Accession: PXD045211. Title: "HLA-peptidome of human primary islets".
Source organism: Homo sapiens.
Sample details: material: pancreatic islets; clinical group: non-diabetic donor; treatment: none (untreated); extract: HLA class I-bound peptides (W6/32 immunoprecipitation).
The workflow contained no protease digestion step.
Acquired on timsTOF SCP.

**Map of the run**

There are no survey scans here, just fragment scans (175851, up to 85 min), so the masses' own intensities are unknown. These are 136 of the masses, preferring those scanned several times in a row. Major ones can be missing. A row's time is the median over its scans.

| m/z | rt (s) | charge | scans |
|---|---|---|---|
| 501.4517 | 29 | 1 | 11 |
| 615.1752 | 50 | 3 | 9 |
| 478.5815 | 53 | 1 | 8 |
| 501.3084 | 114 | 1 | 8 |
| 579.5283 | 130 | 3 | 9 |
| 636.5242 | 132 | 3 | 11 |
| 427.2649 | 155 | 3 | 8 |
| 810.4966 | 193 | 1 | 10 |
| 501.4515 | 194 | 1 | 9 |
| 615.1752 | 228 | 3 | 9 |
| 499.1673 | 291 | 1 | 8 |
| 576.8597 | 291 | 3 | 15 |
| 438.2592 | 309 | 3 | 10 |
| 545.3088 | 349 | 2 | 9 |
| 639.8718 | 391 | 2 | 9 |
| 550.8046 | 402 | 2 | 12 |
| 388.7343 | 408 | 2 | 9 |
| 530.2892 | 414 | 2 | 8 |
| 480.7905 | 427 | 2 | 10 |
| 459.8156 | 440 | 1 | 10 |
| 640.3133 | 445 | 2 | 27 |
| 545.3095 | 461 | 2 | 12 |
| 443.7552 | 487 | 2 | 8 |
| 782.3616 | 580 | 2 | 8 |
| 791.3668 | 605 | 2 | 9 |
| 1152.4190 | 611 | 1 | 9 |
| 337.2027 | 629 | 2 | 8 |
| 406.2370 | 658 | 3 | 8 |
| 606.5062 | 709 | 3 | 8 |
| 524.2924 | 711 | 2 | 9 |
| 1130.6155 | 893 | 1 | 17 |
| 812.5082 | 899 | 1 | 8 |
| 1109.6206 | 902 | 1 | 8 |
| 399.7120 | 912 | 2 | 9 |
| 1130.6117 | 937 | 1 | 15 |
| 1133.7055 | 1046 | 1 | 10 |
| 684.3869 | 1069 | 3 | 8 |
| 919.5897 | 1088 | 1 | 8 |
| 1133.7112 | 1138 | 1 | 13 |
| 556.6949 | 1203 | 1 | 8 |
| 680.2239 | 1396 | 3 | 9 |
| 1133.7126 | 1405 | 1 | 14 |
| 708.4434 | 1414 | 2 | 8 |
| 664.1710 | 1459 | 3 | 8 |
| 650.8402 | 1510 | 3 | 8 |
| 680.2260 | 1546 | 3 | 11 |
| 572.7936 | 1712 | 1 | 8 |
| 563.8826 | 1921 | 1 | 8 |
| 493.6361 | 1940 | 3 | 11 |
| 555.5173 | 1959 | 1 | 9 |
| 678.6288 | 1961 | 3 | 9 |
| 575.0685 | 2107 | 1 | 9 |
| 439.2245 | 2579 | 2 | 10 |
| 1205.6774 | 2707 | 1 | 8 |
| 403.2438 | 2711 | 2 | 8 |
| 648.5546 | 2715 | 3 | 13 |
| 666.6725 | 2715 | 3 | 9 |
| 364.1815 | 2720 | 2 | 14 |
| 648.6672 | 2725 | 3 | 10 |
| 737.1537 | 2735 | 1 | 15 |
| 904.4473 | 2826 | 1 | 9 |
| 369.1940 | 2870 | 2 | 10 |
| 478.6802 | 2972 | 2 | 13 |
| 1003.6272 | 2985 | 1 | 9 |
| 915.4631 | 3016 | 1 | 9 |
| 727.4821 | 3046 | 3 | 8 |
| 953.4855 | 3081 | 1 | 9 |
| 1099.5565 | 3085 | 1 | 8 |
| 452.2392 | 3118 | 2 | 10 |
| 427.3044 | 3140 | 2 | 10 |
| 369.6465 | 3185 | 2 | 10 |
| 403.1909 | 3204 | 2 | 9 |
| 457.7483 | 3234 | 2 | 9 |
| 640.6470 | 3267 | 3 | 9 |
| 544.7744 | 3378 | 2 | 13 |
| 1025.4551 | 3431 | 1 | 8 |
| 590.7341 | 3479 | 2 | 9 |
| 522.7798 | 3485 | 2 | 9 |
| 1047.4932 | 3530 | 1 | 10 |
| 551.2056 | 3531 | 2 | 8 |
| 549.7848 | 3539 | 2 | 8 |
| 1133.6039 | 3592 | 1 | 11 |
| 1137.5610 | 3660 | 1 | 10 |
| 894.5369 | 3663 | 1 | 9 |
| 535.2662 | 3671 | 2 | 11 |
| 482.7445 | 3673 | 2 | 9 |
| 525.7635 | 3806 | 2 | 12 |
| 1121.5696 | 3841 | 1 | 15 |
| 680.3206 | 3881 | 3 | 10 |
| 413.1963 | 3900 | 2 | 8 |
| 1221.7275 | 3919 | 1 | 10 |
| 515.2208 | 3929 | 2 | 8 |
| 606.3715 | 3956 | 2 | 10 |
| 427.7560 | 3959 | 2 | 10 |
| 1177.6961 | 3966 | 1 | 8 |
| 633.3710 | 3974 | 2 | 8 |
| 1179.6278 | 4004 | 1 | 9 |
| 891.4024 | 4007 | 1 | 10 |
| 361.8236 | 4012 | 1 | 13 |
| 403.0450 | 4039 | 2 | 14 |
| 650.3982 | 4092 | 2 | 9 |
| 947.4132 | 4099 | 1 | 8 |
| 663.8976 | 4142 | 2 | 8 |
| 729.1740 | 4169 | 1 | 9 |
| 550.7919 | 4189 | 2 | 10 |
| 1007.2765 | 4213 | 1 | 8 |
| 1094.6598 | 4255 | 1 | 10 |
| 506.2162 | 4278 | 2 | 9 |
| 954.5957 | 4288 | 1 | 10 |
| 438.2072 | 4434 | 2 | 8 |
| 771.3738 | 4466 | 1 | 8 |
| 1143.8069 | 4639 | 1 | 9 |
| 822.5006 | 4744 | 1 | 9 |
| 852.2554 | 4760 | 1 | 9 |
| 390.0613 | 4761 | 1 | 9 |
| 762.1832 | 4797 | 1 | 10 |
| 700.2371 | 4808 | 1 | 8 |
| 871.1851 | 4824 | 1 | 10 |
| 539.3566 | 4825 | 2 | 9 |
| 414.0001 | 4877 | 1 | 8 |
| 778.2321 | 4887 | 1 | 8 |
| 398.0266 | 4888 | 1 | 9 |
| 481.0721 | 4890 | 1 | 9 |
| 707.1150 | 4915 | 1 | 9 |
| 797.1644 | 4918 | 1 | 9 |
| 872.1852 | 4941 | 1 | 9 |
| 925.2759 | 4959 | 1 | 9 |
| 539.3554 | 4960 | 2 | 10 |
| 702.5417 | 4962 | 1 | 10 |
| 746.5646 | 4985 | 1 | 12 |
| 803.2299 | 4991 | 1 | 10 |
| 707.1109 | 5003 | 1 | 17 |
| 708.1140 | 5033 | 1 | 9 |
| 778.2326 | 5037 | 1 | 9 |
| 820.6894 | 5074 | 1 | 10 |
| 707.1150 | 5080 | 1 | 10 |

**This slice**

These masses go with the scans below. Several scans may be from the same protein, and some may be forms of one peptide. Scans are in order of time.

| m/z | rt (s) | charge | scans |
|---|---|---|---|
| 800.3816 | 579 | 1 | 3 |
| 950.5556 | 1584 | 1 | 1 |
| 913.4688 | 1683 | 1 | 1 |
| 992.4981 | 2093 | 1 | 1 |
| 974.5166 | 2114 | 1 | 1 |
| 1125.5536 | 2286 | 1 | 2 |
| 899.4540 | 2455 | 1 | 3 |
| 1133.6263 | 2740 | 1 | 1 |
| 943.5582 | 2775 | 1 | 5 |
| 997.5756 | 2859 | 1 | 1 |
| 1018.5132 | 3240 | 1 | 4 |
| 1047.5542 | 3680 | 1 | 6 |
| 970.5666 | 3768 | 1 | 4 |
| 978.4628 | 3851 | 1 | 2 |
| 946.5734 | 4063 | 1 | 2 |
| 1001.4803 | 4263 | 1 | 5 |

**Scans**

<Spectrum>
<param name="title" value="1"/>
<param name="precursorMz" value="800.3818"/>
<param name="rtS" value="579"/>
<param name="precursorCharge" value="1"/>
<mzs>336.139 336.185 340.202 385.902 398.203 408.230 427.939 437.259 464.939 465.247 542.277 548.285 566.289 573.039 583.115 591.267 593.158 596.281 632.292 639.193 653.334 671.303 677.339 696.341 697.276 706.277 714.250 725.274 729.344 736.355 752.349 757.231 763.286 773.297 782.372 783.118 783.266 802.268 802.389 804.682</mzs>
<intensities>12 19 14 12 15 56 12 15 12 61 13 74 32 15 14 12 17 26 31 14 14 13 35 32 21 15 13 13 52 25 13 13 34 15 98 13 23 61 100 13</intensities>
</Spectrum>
What each peak is:
  336.14 y3
  398.20 internal-PAAGT
  408.23 b5
  437.26 a6
  465.25 b6
  548.29 b7-18
  566.29 b7
  632.29 y7
  677.34 b8-18
  729.34 y8
  782.37 parent-18
Sequence: APPAAGTES
Assignment confidence: 0.99
Runners-up: -

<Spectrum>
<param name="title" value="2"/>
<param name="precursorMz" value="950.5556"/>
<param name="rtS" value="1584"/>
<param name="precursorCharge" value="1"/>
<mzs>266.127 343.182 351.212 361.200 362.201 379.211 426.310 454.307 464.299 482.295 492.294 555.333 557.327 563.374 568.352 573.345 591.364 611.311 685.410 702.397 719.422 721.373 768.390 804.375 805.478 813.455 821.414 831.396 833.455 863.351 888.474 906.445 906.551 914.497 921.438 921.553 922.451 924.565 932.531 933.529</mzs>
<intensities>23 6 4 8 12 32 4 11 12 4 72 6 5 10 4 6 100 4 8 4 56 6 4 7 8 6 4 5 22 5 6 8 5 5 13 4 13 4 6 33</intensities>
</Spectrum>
What each peak is:
  266.13 b2
  351.21 a3
  379.21 b3
  454.31 internal-QIIV
  464.30 a4
  492.29 b4
  563.37 a5
  573.35 b5-18
  591.36 b5
  685.41 y6
  702.40 b6-17
  719.42 b6
  805.48 a7
  833.46 b7
  932.53 parent-18
  933.53 parent-17
Sequence: HQIIVQNV
Assignment confidence: 0.99
Runners-up: -

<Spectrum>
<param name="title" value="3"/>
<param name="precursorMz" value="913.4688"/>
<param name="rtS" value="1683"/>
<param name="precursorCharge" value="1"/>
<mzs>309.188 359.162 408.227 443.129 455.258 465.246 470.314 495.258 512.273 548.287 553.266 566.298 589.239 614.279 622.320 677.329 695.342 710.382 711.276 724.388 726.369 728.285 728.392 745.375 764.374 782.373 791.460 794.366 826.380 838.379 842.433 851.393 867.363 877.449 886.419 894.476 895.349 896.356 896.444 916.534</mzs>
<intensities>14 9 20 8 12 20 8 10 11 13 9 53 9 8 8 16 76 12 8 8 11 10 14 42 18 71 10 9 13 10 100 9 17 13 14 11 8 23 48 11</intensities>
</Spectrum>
Against scan 1, this peptide measures about 113.09 Da heavier. Recurring here: that scan's b5, b6 and b7. Shifted by that mass: that scan's y7 to 745.38 (y8 here), y8 to 842.43 (y9 here).
What each peak is:
  359.16 internal-AGTE
  408.23 b5
  465.25 b6
  495.26 internal-PPAAGT
  548.29 b7-18
  566.30 b7
  677.33 b8-18
  695.34 b8
  745.38 y8
  782.37 b9
  842.43 y9
  896.44 parent-17
Sequence: APPAAGTESL
Assignment confidence: 0.99
Runners-up: -

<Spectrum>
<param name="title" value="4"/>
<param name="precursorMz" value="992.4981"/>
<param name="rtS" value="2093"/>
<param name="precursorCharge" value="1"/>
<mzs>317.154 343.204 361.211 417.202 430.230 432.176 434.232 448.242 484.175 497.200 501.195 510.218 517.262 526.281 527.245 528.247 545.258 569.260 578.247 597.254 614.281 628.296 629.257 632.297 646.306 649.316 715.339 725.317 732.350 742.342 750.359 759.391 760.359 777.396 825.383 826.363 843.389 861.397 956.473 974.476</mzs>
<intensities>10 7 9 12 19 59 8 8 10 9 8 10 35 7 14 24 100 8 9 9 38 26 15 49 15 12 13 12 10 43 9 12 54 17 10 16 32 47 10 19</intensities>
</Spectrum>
What each peak is:
  317.15 b3
  343.20 y3-18
  361.21 y3
  417.20 internal-TDLS
  430.23 y4-18
  432.18 b4
  448.24 y4
  517.26 a5
  527.25 b5-18
  528.25 b5-17
  545.26 b5
  614.28 b6-18
  632.30 b6
  732.35 a7
  742.34 b7-18
  759.39 y7-18
  760.36 b7
  777.40 y7
  843.39 b8-18
  861.40 b8
  974.48 parent-18
Sequence: SQTDLSQTI
Assignment confidence: 0.98
Runners-up: -

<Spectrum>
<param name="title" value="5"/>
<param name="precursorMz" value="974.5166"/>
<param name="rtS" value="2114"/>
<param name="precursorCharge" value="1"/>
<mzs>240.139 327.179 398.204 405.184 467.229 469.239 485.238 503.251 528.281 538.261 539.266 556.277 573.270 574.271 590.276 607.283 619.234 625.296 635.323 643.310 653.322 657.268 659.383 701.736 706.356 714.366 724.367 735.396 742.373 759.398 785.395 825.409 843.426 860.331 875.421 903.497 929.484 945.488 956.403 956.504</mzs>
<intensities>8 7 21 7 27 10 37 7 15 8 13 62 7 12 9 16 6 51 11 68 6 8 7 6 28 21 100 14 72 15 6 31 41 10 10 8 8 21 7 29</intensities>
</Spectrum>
What each peak is:
  240.14 b3
  327.18 b4
  398.20 b5
  467.23 b6-18
  485.24 b6
  528.28 a7
  538.26 b7-18
  556.28 b7
  625.30 b8-18
  643.31 b8
  724.37 b9-18
  735.40 y8
  742.37 b9
  825.41 b10-18
  843.43 b10
  903.50 y10
  956.50 parent-18
Sequence: APASASASVTL
Assignment confidence: 0.99
Runners-up: -

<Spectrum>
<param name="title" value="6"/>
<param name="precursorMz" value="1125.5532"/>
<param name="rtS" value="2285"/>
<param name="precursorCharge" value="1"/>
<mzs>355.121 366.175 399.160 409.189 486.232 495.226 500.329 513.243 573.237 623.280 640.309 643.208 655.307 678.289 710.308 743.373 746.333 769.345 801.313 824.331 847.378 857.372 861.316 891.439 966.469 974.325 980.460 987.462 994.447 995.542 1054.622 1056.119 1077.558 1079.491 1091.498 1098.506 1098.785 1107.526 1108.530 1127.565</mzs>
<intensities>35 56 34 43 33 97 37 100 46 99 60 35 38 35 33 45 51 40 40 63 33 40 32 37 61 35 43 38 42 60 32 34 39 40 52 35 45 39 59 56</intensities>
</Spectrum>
What each peak is:
  486.23 b4
  495.23 y4-17
  573.24 internal-WEQE
  623.28 y5-17
  640.31 y5
  769.35 y6
  857.37 b7
  994.45 b8
  1107.53 parent-18
  1108.53 parent-17
Sequence: GLWEQENHL
Assignment confidence: 0.98
Runners-up: -

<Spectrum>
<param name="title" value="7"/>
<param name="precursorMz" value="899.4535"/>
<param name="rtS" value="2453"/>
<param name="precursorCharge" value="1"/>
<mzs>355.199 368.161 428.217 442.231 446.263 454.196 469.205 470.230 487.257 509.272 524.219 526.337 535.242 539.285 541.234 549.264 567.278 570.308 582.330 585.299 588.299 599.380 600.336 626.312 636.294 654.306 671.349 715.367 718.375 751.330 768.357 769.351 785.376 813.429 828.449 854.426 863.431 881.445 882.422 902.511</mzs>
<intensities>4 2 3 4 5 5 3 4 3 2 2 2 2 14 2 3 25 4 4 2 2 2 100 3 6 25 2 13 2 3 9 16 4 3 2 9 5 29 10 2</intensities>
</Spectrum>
What each peak is:
  355.20 internal-PGLS
  446.26 y4
  454.20 b5
  539.29 a6
  549.26 b6-18
  567.28 b6
  582.33 y6-18
  600.34 y6
  626.31 a7
  636.29 b7-18
  654.31 b7
  715.37 y7
  751.33 b8-17
  768.36 b8
  881.45 parent-18
  882.42 parent-17
Sequence: SPDPGLSNL
Assignment confidence: 0.99
Runners-up: -

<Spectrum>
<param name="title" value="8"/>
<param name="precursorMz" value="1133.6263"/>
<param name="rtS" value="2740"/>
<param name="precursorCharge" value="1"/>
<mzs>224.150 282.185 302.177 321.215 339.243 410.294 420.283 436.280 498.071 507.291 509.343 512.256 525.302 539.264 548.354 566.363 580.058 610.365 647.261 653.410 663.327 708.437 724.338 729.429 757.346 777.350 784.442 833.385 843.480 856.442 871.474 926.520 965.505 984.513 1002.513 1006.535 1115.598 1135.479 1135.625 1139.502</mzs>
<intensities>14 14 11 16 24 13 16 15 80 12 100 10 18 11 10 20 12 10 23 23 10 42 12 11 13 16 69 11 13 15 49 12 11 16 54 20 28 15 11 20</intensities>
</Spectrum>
What each peak is:
  282.19 internal-PIA
  339.24 b3
  509.34 b5
  525.30 internal-PIAVGS
  548.35 b6-18
  566.36 b6
  653.41 b7
  724.34 y7
  777.35 y8-18
  784.44 b8
  843.48 a9
  871.47 b9
  984.51 b10-18
  1002.51 b10
  1115.60 parent-18
Sequence: KPIAVGSMSML
Assignment confidence: 0.99
Runners-up: -

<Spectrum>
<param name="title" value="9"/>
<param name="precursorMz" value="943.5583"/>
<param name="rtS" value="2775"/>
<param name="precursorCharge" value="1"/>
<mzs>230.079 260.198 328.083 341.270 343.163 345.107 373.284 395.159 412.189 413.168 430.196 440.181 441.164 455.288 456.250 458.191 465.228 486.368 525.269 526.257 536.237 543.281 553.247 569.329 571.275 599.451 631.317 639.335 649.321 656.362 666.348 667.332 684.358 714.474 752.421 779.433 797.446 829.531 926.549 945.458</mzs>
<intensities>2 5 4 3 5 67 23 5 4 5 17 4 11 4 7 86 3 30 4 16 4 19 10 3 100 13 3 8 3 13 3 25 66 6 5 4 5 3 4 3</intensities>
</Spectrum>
What each peak is:
  230.08 b2
  260.20 y2
  343.16 internal-NDI
  345.11 b3
  373.28 y3
  430.20 a4
  440.18 b4-18
  441.16 b4-17
  455.29 internal-DILL
  456.25 internal-NDIL
  458.19 b4
  486.37 y4
  543.28 a5
  571.28 b5
  599.45 y5
  656.36 a6
  666.35 b6-18
  667.33 b6-17
  684.36 b6
  714.47 y6
  779.43 b7-18
  797.45 b7
Sequence: DNDILLIK
Assignment confidence: 0.99
Runners-up: -

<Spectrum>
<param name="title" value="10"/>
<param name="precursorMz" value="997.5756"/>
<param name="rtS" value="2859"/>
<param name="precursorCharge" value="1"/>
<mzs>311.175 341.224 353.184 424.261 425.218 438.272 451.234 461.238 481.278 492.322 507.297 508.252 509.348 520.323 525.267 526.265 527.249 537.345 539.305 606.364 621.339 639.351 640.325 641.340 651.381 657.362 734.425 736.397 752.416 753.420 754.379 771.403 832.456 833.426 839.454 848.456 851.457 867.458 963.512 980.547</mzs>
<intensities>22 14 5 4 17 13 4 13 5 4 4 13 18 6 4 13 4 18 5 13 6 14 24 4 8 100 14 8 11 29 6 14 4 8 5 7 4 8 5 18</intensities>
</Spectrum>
What each peak is:
  311.18 internal-NPV
  341.22 b3
  424.26 internal-LNPV
  425.22 internal-NPVN
  438.27 b4
  461.24 y4
  509.35 a5
  520.32 b5-17
  526.27 internal-PVNTN
  537.35 b5
  639.35 y6-18
  640.33 y6-17
  651.38 b6
  657.36 y6
  734.43 b7-18
  752.42 b7
  754.38 y7-17
  771.40 y7
  848.46 b8-18
  867.46 y8-17
  980.55 parent-17
Sequence: ILNPVNTNL
Assignment confidence: 0.99
Runners-up: -

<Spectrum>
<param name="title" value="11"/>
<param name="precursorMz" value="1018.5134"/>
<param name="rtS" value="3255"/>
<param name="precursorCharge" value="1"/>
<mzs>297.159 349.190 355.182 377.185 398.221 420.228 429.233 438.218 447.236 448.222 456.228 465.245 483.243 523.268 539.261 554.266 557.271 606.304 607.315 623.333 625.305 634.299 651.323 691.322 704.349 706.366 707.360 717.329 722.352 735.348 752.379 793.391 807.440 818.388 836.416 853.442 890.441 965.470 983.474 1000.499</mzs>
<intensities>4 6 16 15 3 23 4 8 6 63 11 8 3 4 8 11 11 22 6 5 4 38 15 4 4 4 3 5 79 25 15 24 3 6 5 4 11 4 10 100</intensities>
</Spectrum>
What each peak is:
  297.16 b3
  355.18 internal-PAW
  377.19 b4-17
  447.24 b5-18
  448.22 b5-17
  456.23 internal-PAWT
  465.25 b5
  523.27 internal-PAPAW
  554.27 y4
  557.27 internal-PAWTT
  623.33 a6
  625.31 y5
  634.30 b6-17
  651.32 b6
  704.35 y6-18
  722.35 y6
  735.35 b7-17
  752.38 b7
  793.39 y7
  836.42 b8-17
  853.44 b8
  890.44 y8
  1000.50 parent-18
Sequence: QPAPAWTTF
Assignment confidence: 0.99
Runners-up: -

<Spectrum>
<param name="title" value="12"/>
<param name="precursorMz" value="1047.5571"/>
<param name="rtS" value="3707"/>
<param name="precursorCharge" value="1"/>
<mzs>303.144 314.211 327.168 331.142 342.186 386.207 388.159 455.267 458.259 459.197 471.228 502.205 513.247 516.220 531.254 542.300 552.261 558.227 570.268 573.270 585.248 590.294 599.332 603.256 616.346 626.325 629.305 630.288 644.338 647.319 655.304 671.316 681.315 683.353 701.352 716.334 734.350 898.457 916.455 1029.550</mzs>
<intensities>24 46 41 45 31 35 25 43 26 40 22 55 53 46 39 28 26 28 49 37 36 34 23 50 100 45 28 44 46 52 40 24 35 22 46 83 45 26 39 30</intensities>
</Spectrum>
What each peak is:
  314.21 b3
  331.14 internal-SGW
  386.21 y4-18
  388.16 internal-SGWG
  458.26 b5
  459.20 internal-WGNT
  573.27 y5-17
  590.29 y5
  616.35 a6
  626.33 b6-18
  629.31 y6-18
  630.29 y6-17
  644.34 b6
  647.32 y6
  683.35 b7-18
  701.35 b7
  716.33 y7-18
  734.35 y7
  898.46 b9-18
  916.46 b9
  1029.55 parent-18
Sequence: SLISGWGNTL
Assignment confidence: 0.99
Runners-up: -

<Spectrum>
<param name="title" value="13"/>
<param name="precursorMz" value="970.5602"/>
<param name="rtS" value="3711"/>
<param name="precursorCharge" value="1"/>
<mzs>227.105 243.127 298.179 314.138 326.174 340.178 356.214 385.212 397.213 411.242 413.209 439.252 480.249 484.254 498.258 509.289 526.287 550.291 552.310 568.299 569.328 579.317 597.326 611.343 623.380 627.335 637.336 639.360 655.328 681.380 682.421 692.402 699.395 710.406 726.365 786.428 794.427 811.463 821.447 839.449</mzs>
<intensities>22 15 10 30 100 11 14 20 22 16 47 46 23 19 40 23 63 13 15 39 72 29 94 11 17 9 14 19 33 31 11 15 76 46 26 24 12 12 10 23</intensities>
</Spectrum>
What each peak is:
  298.18 internal-LSP
  314.14 internal-SPE
  326.17 internal-PEV
  356.21 y3-18
  413.21 internal-SPEV
  439.25 internal-PEVL
  480.25 b5-18
  498.26 b5
  568.30 internal-PEVLE
  569.33 a6
  579.32 b6-18
  597.33 b6
  681.38 y6-18
  682.42 a7
  692.40 b7-18
  699.40 y6
  710.41 b7
  786.43 y7
  811.46 a8
  821.45 b8-18
  839.45 b8
Sequence: ALSPEVLEL
Assignment confidence: 0.99
Runners-up: -

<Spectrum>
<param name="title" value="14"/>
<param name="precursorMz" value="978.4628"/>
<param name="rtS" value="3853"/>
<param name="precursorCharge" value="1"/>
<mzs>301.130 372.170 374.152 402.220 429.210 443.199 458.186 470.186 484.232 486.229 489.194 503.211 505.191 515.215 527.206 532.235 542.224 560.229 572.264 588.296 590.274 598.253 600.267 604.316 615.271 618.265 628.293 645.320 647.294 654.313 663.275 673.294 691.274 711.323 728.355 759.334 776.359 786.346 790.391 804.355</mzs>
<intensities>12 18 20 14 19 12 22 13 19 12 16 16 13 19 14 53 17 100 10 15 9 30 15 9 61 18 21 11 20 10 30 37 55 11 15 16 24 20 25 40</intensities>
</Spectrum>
What each peak is:
  301.13 internal-WGG
  372.17 internal-WGGA
  489.19 b5
  532.24 a6
  542.22 b6-18
  560.23 b6
  604.32 y7
  663.28 a7
  691.27 b7
  776.36 a8
  786.35 b8-18
  790.39 y8
  804.36 b8
Sequence: GMWGGAMLGV
Assignment confidence: 0.99
Runners-up: -

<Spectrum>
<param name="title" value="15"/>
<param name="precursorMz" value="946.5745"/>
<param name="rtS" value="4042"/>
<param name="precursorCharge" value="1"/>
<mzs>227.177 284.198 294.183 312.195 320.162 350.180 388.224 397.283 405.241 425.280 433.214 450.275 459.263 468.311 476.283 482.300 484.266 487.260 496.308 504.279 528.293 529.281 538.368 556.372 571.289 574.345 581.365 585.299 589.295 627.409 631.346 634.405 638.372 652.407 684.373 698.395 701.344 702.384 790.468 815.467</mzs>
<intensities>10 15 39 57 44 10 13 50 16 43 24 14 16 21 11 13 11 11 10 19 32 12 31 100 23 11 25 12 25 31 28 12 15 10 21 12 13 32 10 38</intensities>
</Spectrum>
What each peak is:
  227.18 y2-18
  294.18 internal-PTL-18
  312.20 internal-PTL
  320.16 b3
  425.28 internal-PTLL
  433.21 internal-YAPT
  556.37 y5
  571.29 b6-18
  589.30 b6
  627.41 y6
  684.37 b7-18
  702.38 b7
  790.47 y7
  815.47 b8
Sequence: GVYAPTLLI
Assignment confidence: 0.95
Runners-up: -

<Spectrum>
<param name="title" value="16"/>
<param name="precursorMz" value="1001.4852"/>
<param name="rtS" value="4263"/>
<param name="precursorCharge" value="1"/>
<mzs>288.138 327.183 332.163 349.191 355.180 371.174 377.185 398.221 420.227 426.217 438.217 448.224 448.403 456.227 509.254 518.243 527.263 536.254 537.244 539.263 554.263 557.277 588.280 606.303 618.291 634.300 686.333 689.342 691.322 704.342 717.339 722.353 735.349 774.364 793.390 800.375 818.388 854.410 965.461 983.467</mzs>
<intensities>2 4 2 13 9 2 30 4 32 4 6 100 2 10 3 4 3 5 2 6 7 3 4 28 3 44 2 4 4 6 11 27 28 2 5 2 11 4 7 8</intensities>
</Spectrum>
Compared with scan 11, this peptide measures about 17.03 Da lighter. The peaks in common include scan 11's y4, y6 and y7. Shifted by that mass: that scan's b5 to 448.22, b6 to 634.30, b7 to 735.35.
What each peak is:
  288.14 internal-WT
  349.19 a4
  355.18 internal-PAW
  377.19 b4
  420.23 a5
  426.22 internal-APAW
  448.22 b5
  456.23 internal-PAWT
  536.25 y4-18
  554.26 y4
  557.28 internal-PAWTT
  606.30 a6
  634.30 b6
  704.34 y6-18
  717.34 b7-18
  722.35 y6
  735.35 b7
  793.39 y7
  818.39 b8-18
  983.47 parent-18
Sequence: [-17.0265]-QPAPAWTTF
Assignment confidence: 0.99
Runners-up: -

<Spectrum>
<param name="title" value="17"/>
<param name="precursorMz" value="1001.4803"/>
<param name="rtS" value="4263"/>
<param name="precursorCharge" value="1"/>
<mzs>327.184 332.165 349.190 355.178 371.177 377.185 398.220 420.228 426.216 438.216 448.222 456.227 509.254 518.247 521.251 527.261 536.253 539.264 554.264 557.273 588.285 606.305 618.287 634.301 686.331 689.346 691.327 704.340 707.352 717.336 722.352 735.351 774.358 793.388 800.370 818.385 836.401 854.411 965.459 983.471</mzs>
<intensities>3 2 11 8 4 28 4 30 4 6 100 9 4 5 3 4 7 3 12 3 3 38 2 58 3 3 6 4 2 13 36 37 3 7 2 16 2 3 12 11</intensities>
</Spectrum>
The same precursor as scan 16 and at about the same time. Shared peaks include scan 16's b4, b5, b6, b7, y4, y6 and y7.
What each peak is:
  349.19 a4
  355.18 internal-PAW
  377.19 b4
  420.23 a5
  426.22 internal-APAW
  448.22 b5
  456.23 internal-PAWT
  536.25 y4-18
  554.26 y4
  557.27 internal-PAWTT
  606.31 a6
  634.30 b6
  704.34 y6-18
  707.35 a7
  717.34 b7-18
  722.35 y6
  735.35 b7
  793.39 y7
  818.39 b8-18
  836.40 b8
  983.47 parent-18
Sequence: [-17.0265]-QPAPAWTTF
Assignment confidence: 0.99
Runners-up: -

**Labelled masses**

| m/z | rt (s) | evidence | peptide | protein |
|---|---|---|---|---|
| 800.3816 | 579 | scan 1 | APPAAGTES | PRSS2 |
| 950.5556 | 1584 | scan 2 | HQIIVQNV | E4F1 |
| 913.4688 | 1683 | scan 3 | APPAAGTESL | PRSS2 |
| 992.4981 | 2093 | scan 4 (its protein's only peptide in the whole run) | SQTDLSQTI | TOR1AIP1 (rests on one peptide) |
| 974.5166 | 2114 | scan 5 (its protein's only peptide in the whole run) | APASASASVTL | PEX39 (rests on one peptide) |
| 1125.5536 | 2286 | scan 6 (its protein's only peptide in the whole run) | GLWEQENHL | KATNBL1 (rests on one peptide) |
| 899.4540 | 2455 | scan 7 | SPDPGLSNL | KIF13B |
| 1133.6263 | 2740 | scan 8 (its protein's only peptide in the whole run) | KPIAVGSMSML | POLK (rests on one peptide) |
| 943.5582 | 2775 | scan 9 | DNDILLIK | PRSS2 |
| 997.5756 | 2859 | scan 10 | ILNPVNTNL | KIF13B |
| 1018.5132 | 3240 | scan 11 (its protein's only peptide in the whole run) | QPAPAWTTF | XPR1 (rests on one peptide) |
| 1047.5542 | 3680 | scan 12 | SLISGWGNTL | PRSS2 |
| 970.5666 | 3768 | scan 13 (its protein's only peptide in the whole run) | ALSPEVLEL | BOLA1 (rests on one peptide) |
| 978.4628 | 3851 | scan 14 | GMWGGAMLGV | TMEM276 |
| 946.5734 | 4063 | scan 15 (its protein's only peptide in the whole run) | GVYAPTLLI | GLRB (rests on one peptide) |
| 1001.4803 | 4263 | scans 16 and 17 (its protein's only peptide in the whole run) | [-17.0265]-QPAPAWTTF | XPR1 (rests on one peptide) |

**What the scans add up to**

- Scans 1, 3, 9 and 12: 4 peptides of Trypsin-2 (PRSS2, P07478). These scans cover residues 105-112 and 131-148 of its 247 residues.
- Scans 7 and 10: 2 peptides of Kinesin-like protein KIF13B (KIF13B, Q9NQT8). These scans cover residues 36-44 and 1438-1446 of its 1826 residues.